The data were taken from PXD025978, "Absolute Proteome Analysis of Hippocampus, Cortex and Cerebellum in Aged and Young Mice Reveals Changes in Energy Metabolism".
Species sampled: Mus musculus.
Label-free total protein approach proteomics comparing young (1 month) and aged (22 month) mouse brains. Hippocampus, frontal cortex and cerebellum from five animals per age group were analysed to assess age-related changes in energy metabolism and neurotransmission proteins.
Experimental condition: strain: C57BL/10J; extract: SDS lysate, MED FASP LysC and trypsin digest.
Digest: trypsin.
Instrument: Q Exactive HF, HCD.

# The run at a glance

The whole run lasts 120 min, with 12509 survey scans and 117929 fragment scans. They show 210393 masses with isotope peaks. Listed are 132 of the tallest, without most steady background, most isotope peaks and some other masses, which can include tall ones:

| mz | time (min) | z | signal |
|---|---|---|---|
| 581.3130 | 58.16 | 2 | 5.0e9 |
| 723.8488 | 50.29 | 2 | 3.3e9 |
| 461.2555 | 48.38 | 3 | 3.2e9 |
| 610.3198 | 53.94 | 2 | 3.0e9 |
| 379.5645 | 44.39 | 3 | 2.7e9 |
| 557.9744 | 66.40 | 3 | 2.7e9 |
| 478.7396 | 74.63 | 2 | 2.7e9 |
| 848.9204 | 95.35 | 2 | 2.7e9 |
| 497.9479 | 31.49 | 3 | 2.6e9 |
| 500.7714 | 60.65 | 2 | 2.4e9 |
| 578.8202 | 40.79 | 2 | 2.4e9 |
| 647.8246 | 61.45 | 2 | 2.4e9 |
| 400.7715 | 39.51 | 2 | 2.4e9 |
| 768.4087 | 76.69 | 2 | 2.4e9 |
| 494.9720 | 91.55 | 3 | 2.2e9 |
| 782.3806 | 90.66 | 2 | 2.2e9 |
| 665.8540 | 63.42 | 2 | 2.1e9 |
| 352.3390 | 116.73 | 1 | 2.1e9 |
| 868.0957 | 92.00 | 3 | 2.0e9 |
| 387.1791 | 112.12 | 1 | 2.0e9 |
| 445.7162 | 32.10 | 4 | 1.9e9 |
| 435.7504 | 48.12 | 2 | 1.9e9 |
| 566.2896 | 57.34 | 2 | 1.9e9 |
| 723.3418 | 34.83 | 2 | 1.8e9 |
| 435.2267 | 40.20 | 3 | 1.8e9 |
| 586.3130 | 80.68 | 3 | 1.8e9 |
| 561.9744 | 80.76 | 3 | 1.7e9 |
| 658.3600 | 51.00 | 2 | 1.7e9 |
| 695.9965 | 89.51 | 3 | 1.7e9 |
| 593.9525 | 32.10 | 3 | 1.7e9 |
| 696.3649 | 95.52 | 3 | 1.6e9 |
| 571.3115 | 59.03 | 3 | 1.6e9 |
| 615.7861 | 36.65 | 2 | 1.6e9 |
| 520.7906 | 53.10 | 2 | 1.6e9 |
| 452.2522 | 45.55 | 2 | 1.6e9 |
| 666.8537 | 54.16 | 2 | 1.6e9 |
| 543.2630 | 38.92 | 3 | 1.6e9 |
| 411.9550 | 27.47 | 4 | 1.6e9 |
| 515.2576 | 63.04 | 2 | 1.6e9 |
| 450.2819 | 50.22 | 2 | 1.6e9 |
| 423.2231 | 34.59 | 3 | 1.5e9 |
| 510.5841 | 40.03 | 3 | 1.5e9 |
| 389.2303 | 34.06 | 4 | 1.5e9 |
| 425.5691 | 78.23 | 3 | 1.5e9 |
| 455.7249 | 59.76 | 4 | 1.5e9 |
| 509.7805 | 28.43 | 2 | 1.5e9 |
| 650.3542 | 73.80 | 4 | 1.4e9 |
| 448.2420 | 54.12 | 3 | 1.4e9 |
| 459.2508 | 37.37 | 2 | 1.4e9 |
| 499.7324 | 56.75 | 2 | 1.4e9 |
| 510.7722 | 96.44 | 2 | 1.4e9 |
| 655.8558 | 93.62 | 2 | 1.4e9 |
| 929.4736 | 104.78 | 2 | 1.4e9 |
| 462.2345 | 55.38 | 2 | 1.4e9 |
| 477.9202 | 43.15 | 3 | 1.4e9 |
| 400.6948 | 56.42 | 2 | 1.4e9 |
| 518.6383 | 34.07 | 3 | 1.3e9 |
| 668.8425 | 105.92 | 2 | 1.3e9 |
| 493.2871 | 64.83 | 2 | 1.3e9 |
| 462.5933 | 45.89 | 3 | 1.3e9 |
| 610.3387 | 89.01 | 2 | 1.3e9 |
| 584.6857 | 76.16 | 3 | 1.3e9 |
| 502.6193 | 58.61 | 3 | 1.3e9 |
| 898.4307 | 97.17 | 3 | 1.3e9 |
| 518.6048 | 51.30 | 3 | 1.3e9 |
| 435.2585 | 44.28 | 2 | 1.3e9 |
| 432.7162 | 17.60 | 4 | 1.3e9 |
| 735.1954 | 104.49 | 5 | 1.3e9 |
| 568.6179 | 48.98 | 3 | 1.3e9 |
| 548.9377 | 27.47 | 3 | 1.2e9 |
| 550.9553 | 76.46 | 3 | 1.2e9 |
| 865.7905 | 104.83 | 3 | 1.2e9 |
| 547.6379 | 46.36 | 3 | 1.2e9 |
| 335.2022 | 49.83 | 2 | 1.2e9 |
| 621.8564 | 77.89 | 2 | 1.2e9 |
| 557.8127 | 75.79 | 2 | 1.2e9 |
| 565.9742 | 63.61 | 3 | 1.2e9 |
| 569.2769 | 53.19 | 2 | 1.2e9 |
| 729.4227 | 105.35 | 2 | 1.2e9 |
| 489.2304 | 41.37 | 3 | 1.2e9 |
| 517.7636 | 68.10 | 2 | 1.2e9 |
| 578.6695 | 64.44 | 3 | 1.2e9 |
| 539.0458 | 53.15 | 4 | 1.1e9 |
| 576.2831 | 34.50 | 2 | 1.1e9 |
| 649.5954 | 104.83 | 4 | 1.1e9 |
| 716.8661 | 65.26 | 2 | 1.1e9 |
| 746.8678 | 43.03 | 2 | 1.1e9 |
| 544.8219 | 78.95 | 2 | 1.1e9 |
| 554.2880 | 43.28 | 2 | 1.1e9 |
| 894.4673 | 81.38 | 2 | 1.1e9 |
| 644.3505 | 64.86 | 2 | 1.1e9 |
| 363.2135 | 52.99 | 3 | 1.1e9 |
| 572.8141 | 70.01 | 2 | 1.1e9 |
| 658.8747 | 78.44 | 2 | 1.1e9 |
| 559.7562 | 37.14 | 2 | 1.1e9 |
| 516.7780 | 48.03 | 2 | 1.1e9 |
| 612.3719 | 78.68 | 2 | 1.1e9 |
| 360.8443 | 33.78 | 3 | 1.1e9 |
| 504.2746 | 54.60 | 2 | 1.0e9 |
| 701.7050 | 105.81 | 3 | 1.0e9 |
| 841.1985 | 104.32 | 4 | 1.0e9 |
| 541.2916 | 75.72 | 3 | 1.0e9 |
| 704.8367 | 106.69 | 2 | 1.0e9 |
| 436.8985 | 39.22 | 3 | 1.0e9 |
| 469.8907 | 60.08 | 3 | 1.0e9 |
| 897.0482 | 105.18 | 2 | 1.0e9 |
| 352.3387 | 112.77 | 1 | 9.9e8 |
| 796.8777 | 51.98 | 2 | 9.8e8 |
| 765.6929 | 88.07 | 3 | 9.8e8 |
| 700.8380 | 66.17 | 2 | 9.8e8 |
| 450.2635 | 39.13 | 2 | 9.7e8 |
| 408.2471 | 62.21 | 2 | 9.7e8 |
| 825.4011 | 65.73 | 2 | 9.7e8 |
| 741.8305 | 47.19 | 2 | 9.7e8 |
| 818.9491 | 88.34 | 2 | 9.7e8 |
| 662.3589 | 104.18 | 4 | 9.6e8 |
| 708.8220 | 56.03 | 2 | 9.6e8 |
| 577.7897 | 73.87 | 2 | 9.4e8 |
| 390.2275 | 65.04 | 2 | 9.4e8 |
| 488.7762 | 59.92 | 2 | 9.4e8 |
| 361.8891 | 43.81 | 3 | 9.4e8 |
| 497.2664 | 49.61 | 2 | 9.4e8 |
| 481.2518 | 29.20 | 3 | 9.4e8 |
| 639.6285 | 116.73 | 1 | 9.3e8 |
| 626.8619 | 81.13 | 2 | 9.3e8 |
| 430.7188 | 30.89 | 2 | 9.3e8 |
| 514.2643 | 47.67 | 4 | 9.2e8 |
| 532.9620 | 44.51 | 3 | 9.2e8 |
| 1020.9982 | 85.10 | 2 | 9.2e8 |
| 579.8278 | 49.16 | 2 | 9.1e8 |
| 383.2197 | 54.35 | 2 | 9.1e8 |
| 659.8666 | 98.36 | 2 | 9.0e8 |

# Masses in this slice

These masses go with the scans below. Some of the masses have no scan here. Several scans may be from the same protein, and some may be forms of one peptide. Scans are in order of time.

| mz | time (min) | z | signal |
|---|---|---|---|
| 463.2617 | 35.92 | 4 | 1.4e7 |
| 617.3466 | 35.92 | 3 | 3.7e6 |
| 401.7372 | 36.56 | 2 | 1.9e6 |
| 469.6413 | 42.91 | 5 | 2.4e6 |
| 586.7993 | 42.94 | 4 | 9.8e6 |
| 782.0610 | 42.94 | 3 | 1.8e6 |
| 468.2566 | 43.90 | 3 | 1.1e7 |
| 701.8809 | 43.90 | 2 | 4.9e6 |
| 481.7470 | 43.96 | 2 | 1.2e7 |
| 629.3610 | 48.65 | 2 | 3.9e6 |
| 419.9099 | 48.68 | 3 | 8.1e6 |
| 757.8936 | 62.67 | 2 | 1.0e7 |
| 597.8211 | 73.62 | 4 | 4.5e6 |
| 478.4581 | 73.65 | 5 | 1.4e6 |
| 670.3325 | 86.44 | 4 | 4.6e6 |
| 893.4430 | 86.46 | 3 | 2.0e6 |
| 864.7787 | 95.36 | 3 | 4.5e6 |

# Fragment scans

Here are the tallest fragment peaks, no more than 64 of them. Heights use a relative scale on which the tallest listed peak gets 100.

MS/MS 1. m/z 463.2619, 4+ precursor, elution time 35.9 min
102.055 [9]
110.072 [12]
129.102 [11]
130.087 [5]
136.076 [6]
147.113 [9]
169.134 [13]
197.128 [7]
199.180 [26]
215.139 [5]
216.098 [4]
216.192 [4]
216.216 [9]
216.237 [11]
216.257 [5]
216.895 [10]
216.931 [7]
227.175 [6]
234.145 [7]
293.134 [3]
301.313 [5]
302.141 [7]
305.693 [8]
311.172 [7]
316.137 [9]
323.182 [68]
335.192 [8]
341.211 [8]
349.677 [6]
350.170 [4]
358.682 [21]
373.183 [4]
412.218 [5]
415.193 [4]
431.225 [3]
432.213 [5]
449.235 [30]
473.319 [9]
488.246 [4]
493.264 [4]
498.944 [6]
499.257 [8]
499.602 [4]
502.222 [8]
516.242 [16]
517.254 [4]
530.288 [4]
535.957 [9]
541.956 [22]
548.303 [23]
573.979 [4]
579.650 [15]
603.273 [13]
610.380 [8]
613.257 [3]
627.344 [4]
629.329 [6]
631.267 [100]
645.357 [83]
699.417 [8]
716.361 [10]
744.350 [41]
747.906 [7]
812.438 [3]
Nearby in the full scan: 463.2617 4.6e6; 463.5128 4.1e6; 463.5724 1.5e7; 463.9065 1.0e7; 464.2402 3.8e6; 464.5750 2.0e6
ID: LLETERQLGEAHGRLK (good)
Protein: Early endosome antigen 1 (Eea1, Q8BL66)
Peak identities: 102.055 -> immonium E, 110.072 -> immonium H, 129.102 -> y1-H2O, 130.087 -> y1-NH3, 147.113 -> y1, 199.180 -> a2, 227.175 -> b2, 305.693 -> y5^2+, 341.211 -> y6^2+, 473.319 -> y4, 498.944 -> y13^3+, 541.956 -> y14^3+, 579.650 -> y15^3+, 610.380 -> y5, 747.906 -> y13^2+, 812.438 -> y14^2+

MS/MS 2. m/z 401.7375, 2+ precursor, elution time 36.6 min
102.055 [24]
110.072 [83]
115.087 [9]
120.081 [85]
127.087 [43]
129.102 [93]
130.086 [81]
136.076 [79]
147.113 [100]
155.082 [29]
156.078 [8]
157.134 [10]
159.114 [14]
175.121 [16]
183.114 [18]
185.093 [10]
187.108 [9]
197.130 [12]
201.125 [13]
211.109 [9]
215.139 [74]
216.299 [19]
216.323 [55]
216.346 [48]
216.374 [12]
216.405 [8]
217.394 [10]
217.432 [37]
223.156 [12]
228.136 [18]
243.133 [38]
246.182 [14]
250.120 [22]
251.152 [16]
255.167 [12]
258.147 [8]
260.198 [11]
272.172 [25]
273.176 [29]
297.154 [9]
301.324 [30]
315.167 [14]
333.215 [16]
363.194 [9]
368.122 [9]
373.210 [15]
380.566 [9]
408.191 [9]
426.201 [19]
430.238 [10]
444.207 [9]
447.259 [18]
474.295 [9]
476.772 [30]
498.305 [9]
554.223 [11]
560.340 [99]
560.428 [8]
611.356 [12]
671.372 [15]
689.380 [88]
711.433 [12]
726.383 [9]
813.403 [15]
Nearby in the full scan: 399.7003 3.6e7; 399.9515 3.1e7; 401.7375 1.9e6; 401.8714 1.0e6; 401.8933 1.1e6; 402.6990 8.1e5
ID: IELNSVK (firm)
Protein: Early endosome antigen 1 (Eea1, Q8BL66)
Peak identities: 102.055 -> immonium E, 129.102 -> y1-H2O, 130.086 -> y1-NH3, 147.113 -> y1, 215.139 -> a2, 243.133 -> b2, 246.182 -> y2, 297.154 -> int(LNS-H2O), 315.167 -> int(LNS), 333.215 -> y3, 430.238 -> y4-NH3, 444.207 -> int(ELNS), 447.259 -> y4, 560.340 -> y5, 671.372 -> y6-H2O, 689.380 -> y6

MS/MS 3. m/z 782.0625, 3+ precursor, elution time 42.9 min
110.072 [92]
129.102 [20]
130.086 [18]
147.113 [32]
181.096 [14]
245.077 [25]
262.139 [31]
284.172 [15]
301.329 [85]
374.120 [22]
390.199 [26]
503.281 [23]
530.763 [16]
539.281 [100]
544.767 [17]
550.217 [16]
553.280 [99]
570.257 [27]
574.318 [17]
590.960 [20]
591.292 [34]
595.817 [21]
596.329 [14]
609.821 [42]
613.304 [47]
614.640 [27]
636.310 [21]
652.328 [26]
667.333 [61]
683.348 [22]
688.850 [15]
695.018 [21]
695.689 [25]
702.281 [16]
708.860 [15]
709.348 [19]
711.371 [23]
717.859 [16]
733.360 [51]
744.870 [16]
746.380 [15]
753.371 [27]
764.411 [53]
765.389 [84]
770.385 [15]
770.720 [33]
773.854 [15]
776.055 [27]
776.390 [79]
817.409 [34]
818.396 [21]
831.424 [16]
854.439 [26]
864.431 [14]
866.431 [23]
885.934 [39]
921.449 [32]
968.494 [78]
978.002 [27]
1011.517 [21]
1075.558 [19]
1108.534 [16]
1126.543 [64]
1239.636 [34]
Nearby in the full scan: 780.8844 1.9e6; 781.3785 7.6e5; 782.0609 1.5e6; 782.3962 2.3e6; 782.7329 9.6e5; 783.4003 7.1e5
ID: AAQRADLQNHLDTAQHALQDK (firm)
Protein: Early endosome antigen 1 (Eea1, Q8BL66)
Peak identities: 110.072 -> immonium H, 129.102 -> y1-H2O, 130.086 -> y1-NH3, 147.113 -> y1, 262.139 -> y2, 390.199 -> y3, 503.281 -> y4, 544.767 -> b10-NH3^2+, 553.280 -> b10^2+, 574.318 -> y5, 609.821 -> b11^2+, 613.304 -> b6, 667.333 -> b12^2+, 688.850 -> y12^2+, 708.860 -> b13-H2O^2+, 709.348 -> b13-NH3^2+, 711.371 -> y6, 717.859 -> b13^2+, 744.870 -> b14-NH3^2+, 753.371 -> b14^2+, 776.055 -> prec-H2O^3+, 776.390 -> prec-NH3^3+, 817.409 -> b15^2+, 854.439 -> b8, 866.431 -> y15^2+, 885.934 -> b16^2+, 921.449 -> b17^2+, 968.494 -> b9, 978.002 -> b18^2+, 1011.517 -> y9, 1108.534 -> y10-H2O, 1126.543 -> y10, 1239.636 -> y11

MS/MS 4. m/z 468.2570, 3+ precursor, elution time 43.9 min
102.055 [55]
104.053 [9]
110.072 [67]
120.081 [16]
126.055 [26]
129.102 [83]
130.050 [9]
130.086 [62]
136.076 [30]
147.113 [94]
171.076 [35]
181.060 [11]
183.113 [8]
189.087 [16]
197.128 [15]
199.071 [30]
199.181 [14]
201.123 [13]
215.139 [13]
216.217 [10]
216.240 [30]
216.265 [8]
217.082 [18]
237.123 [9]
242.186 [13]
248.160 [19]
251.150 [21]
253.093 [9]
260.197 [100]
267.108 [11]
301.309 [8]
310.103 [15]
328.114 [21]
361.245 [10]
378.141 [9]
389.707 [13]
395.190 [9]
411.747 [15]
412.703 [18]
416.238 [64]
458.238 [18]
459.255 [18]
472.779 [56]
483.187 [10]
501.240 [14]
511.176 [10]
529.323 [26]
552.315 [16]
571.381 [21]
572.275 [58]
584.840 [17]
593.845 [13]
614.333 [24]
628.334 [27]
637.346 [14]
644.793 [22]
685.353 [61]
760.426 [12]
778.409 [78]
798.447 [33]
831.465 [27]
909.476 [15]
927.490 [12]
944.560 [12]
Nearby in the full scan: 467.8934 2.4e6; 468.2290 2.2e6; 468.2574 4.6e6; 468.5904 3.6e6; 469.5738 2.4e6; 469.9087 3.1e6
ID: ESELLATRQDLK (firm)
Protein: Early endosome antigen 1 (Eea1, Q8BL66)
Peak identities: 102.055 -> a1, 129.102 -> y1-H2O, 130.086 -> y1-NH3, 147.113 -> y1, 189.087 -> a2, 199.071 -> b2-H2O, 217.082 -> b2, 242.186 -> y2-H2O, 260.197 -> y2, 328.114 -> b3-H2O, 416.238 -> y7^2+, 472.779 -> y8^2+, 501.240 -> int(TRQD), 529.323 -> y9^2+, 572.275 -> b10^2+, 584.840 -> y10-H2O^2+, 593.845 -> y10^2+, 637.346 -> y11^2+, 760.426 -> y6, 831.465 -> y7, 944.560 -> y8

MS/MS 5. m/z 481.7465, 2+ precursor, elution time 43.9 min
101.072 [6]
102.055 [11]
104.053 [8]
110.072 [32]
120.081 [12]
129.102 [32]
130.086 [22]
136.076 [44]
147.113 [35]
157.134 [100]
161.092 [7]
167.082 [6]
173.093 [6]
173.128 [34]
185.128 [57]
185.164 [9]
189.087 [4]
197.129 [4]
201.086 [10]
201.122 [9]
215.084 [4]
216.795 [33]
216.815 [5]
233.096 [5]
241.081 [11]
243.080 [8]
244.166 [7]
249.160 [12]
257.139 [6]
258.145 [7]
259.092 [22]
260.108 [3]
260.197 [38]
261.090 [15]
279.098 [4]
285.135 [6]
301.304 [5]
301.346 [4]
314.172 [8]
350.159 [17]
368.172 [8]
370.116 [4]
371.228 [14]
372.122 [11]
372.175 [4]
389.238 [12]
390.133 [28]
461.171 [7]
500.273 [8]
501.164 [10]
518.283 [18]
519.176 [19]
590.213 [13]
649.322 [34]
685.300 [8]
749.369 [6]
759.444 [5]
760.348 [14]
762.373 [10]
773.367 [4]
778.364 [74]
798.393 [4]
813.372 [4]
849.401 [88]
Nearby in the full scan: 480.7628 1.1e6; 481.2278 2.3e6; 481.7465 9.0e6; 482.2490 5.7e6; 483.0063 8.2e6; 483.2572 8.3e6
ID: LAEMEEIK (firm)
Protein: Early endosome antigen 1 (Eea1, Q8BL66)
Peak identities: 102.055 -> immonium E, 104.053 -> immonium M, 129.102 -> y1-H2O, 130.086 -> y1-NH3, 147.113 -> y1, 157.134 -> a2, 173.093 -> int(AE-CO), 185.128 -> b2, 201.086 -> int(AE), 233.096 -> int(EM-CO), 241.081 -> int(EE-H2O), 243.080 -> int(EM-H2O), 259.092 -> int(EE), 260.197 -> y2, 261.090 -> int(EM), 314.172 -> b3, 371.228 -> y3-H2O, 372.122 -> int(EME-H2O), 372.175 -> int(EEI), 389.238 -> y3, 390.133 -> int(EME), 461.171 -> int(AEME), 500.273 -> y4-H2O, 518.283 -> y4, 519.176 -> int(EMEE), 649.322 -> y5, 760.348 -> y6-H2O, 778.364 -> y6, 849.401 -> y7

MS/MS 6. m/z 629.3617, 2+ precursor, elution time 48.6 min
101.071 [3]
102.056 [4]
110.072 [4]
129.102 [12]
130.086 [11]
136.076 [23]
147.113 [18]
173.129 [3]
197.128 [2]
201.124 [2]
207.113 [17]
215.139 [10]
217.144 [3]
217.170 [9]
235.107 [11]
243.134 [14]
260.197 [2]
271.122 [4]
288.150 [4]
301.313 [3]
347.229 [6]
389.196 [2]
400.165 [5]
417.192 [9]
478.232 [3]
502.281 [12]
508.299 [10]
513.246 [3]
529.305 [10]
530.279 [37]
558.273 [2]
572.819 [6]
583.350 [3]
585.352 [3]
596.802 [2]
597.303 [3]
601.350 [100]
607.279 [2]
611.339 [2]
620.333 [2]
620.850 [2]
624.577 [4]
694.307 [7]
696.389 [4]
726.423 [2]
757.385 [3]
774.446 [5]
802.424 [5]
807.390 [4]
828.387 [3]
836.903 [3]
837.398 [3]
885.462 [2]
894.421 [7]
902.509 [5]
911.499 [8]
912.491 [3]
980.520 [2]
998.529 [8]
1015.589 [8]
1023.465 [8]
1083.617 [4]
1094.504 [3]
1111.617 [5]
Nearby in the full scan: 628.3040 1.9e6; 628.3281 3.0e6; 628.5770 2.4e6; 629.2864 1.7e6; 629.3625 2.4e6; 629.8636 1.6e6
ID: LELQGRVDSLK (firm)
Protein: Early endosome antigen 1 (Eea1, Q8BL66)
Peak identities: 101.071 -> immonium Q, 102.056 -> immonium E, 129.102 -> y1-H2O, 130.086 -> y1-NH3, 147.113 -> y1, 215.139 -> a2, 243.134 -> b2, 260.197 -> y2, 347.229 -> y3, 508.299 -> y9^2+, 572.819 -> y10^2+, 620.850 -> prec-NH3^2+, 774.446 -> y7, 902.509 -> y8, 911.499 -> b8, 980.520 -> b9-H2O, 998.529 -> b9, 1015.589 -> y9, 1083.617 -> a10, 1111.617 -> b10

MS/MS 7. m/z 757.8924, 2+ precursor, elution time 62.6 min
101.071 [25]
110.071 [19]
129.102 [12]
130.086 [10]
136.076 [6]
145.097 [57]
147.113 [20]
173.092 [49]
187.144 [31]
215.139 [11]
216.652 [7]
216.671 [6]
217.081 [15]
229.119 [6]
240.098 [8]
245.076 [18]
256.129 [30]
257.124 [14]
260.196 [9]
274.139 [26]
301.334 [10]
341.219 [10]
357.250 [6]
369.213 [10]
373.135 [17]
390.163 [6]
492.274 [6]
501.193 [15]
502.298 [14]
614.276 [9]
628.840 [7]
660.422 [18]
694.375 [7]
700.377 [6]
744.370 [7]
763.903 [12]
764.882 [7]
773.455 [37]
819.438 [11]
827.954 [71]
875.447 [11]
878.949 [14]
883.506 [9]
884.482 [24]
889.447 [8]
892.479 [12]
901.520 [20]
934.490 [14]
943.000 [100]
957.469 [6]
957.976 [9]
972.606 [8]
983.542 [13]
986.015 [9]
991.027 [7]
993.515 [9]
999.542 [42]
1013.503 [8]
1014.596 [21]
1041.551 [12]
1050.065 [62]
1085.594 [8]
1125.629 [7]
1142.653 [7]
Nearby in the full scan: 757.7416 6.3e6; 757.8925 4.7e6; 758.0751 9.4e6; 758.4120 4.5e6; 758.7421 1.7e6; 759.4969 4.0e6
ID: DEQQLQGTINQLK (firm)
Protein: Early endosome antigen 1 (Eea1, Q8BL66)
Peak identities: 101.071 -> immonium Q, 129.102 -> y1-H2O, 130.086 -> y1-NH3, 147.113 -> y1, 217.081 -> a2, 245.076 -> b2, 260.196 -> y2, 373.135 -> b3, 501.193 -> b4, 502.298 -> y4, 614.276 -> b5, 700.377 -> y12^2+, 773.455 -> y7, 883.506 -> y8-H2O, 884.482 -> y8-NH3, 901.520 -> y8, 1014.596 -> y9, 1125.629 -> y10-NH3, 1142.653 -> y10

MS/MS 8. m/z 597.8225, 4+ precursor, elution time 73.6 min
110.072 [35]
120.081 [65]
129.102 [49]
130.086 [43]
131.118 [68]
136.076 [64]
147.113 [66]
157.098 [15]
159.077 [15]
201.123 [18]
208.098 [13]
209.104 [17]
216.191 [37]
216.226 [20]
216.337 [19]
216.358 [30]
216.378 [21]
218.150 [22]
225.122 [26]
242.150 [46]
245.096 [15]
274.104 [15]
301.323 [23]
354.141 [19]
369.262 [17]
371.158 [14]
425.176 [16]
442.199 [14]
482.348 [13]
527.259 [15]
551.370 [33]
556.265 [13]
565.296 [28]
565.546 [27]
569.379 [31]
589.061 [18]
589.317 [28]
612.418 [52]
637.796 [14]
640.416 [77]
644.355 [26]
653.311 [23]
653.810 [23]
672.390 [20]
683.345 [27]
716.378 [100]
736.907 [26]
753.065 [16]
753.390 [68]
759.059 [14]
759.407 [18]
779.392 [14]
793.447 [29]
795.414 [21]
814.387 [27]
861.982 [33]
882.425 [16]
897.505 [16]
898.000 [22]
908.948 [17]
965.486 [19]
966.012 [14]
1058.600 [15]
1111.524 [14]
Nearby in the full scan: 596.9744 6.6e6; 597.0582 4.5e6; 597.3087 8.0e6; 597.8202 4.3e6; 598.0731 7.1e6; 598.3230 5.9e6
ID: LQSEHAHLEATINQLRSELAK (firm)
Protein: Early endosome antigen 1 (Eea1, Q8BL66)
Peak identities: 110.072 -> immonium H, 129.102 -> y1-H2O, 130.086 -> y1-NH3, 147.113 -> y1, 201.123 -> y2-NH3, 218.150 -> y2, 225.122 -> b2-NH3, 242.150 -> b2, 354.141 -> int(SEH), 425.176 -> int(SEHA), 644.355 -> y17^3+, 672.390 -> y12^2+, 716.378 -> y19^3+, 736.907 -> y13^2+, 759.059 -> y20^3+, 793.447 -> y14^2+, 861.982 -> y15^2+, 897.505 -> y16^2+, 898.000 -> y16^2+ M+1, 966.012 -> y17^2+, 1058.600 -> y9

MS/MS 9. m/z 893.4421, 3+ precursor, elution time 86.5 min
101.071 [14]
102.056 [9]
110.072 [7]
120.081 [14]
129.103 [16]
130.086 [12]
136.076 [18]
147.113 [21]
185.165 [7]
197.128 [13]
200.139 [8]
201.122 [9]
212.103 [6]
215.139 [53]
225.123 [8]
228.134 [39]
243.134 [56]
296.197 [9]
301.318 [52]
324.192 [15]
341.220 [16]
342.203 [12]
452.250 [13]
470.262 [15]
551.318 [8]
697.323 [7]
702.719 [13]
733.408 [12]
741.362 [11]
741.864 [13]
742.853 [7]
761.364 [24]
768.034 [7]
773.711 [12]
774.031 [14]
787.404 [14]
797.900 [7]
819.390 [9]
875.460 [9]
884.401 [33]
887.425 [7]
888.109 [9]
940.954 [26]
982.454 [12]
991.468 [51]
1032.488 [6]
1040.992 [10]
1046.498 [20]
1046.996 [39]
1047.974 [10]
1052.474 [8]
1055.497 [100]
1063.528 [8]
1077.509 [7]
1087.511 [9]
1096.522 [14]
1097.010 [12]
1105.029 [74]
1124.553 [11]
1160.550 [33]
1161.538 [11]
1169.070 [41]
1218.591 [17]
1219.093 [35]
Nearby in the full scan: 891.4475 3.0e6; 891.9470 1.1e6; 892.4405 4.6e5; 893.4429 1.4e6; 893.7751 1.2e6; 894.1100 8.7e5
ID: ELVQVQTLMDNMTLERERESEK (good)
Protein: Early endosome antigen 1 (Eea1, Q8BL66)
Peak identities: 101.071 -> immonium Q, 102.056 -> a1, 129.103 -> y1-H2O, 130.086 -> y1-NH3, 147.113 -> y1, 200.139 -> int(VQ-CO), 215.139 -> a2, 225.123 -> b2-H2O, 228.134 -> int(VQ), 243.134 -> b2, 324.192 -> b3-H2O, 341.220 -> int(LVQ), 342.203 -> b3, 452.250 -> b4-H2O, 470.262 -> b4, 551.318 -> b5-H2O, 761.364 -> y12^2+, 884.401 -> y14^2+, 887.425 -> prec-H2O^3+, 940.954 -> y15^2+, 982.454 -> y16-H2O^2+, 991.468 -> y16^2+, 1046.498 -> y17-H2O^2+, 1046.996 -> y17-NH3^2+, 1055.497 -> y17^2+, 1096.522 -> y18-NH3^2+, 1105.029 -> y18^2+, 1160.550 -> y19-NH3^2+, 1169.070 -> y19^2+, 1218.591 -> y20^2+, 1219.093 -> y20^2+ M+1

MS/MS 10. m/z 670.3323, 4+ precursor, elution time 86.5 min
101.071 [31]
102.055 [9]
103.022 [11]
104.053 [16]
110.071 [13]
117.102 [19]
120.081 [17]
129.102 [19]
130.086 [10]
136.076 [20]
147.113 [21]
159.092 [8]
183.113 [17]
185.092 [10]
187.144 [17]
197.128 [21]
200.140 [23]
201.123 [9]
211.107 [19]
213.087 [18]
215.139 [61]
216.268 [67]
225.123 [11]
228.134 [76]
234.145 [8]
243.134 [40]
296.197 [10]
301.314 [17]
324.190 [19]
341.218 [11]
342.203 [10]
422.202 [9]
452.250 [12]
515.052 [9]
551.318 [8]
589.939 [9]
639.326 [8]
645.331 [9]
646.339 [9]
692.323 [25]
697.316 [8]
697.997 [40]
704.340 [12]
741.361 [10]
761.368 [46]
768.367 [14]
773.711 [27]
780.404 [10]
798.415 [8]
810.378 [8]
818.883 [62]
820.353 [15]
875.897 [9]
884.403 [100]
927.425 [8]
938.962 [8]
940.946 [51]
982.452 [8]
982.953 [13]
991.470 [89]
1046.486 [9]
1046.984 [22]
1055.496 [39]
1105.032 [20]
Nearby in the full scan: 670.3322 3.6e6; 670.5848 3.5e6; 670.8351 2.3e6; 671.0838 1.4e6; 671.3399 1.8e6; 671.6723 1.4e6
Same neutral mass as scan 9, at another charge and at about the same time. Recurring here: that scan's b3, y1, y12^2+, y14^2+, y15^2+, y16^2+, y17^2+ and y18^2+.
ID: ELVQVQTLMDNMTLERERESEK (firm)
Protein: Early endosome antigen 1 (Eea1, Q8BL66)
Peak identities: 101.071 -> immonium Q, 102.055 -> a1, 104.053 -> immonium M, 129.102 -> y1-H2O, 130.086 -> y1-NH3, 147.113 -> y1, 200.140 -> int(VQ-CO), 215.139 -> a2, 225.123 -> b2-H2O, 228.134 -> int(VQ), 243.134 -> b2, 324.190 -> b3-H2O, 341.218 -> int(LVQ), 342.203 -> b3, 452.250 -> b4-H2O, 551.318 -> b5-H2O, 589.939 -> y14^3+, 761.368 -> y12^2+, 818.883 -> y13^2+, 875.897 -> y14-NH3^2+, 884.403 -> y14^2+, 940.946 -> y15^2+, 982.953 -> y16-NH3^2+, 991.470 -> y16^2+, 1046.486 -> y17-H2O^2+, 1046.984 -> y17-NH3^2+, 1055.496 -> y17^2+, 1105.032 -> y18^2+

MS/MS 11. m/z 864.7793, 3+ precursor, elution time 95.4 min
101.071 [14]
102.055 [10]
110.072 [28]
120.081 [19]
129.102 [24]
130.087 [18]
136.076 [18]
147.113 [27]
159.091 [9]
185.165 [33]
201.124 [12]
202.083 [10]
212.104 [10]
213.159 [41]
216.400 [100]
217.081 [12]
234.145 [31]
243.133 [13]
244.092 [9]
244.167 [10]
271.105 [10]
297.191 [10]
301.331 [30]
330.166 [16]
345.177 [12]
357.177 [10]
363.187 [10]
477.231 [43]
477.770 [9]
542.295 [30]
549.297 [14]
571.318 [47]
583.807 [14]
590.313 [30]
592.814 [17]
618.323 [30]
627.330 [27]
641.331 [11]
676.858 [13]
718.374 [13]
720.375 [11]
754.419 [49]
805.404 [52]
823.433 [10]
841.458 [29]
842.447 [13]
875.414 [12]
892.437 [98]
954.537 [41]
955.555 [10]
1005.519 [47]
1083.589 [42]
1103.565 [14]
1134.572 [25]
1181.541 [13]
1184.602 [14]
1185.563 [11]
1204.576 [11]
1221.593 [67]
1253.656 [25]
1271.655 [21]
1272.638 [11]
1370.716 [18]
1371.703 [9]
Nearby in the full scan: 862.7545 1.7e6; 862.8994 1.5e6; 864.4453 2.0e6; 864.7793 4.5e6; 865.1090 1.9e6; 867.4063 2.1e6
ID: AAQDRVLSLETSVSELSSQLNESK isolated at M+1 (firm)
Protein: Early endosome antigen 1 (Eea1, Q8BL66)
Peak identities: 101.071 -> immonium Q, 102.055 -> immonium E, 129.102 -> y1-H2O, 130.087 -> y1-NH3, 147.113 -> y1, 185.165 -> int(VL-CO), 201.124 -> int(LS), 213.159 -> int(VL), 217.081 -> int(SE), 234.145 -> y2, 243.133 -> int(LE), 244.092 -> int(QD), 330.166 -> int(SLE), 345.177 -> y3-H2O, 357.177 -> int(LNE), 363.187 -> y3, 477.231 -> y4, 477.770 -> b9^2+, 542.295 -> b10^2+, 583.807 -> b11-H2O^2+, 590.313 -> y5, 592.814 -> b11^2+, 627.330 -> b12-H2O^2+, 641.331 -> b6, 676.858 -> b13-H2O^2+, 718.374 -> y6, 720.375 -> b14-H2O^2+, 754.419 -> b7, 805.404 -> y7, 823.433 -> b8-H2O, 841.458 -> b8, 875.414 -> y8-NH3, 892.437 -> y8, 954.537 -> b9, 1005.519 -> y9, 1083.589 -> b10, 1103.565 -> y20^2+, 1134.572 -> y10, 1204.576 -> y11-NH3, 1221.593 -> y11, 1253.656 -> b12-H2O, 1271.655 -> b12, 1370.716 -> b13

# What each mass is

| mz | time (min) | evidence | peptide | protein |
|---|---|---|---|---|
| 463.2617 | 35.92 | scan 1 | LLETERQLGEAHGRLK | Eea1 |
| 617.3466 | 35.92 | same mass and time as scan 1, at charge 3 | LLETERQLGEAHGRLK | Eea1 |
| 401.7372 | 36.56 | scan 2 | IELNSVK | Eea1 |
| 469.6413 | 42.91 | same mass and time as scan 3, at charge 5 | AAQRADLQNHLDTAQHALQDK | Eea1 |
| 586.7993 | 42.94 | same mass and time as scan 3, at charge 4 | AAQRADLQNHLDTAQHALQDK | Eea1 |
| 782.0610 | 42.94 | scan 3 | AAQRADLQNHLDTAQHALQDK | Eea1 |
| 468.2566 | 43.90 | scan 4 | ESELLATRQDLK | Eea1 |
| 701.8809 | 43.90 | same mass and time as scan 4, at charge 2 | ESELLATRQDLK | Eea1 |
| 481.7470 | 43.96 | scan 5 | LAEMEEIK | Eea1 |
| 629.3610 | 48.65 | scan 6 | LELQGRVDSLK | Eea1 |
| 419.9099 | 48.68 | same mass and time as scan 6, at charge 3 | LELQGRVDSLK | Eea1 |
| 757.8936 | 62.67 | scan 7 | DEQQLQGTINQLK | Eea1 |
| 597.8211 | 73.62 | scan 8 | LQSEHAHLEATINQLRSELAK | Eea1 |
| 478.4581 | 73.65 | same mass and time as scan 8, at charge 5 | LQSEHAHLEATINQLRSELAK | Eea1 |
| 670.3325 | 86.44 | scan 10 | ELVQVQTLMDNMTLERERESEK | Eea1 |
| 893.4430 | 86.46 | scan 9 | ELVQVQTLMDNMTLERERESEK | Eea1 |
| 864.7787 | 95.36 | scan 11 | AAQDRVLSLETSVSELSSQLNESK isolated at M+1 | Eea1 |

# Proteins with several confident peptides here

- Scans 1, 2, 3, 4, 5, 6, 7, 8, 9, 10 and 11: 10 peptides of Early endosome antigen 1 (Eea1, Q8BL66). These scans cover residues 229-250, 258-278, 423-438, 611-634, 659-679, 931-937, 953-965, 1039-1050, 1126-1133 and 1173-1183 of its 1411 residues.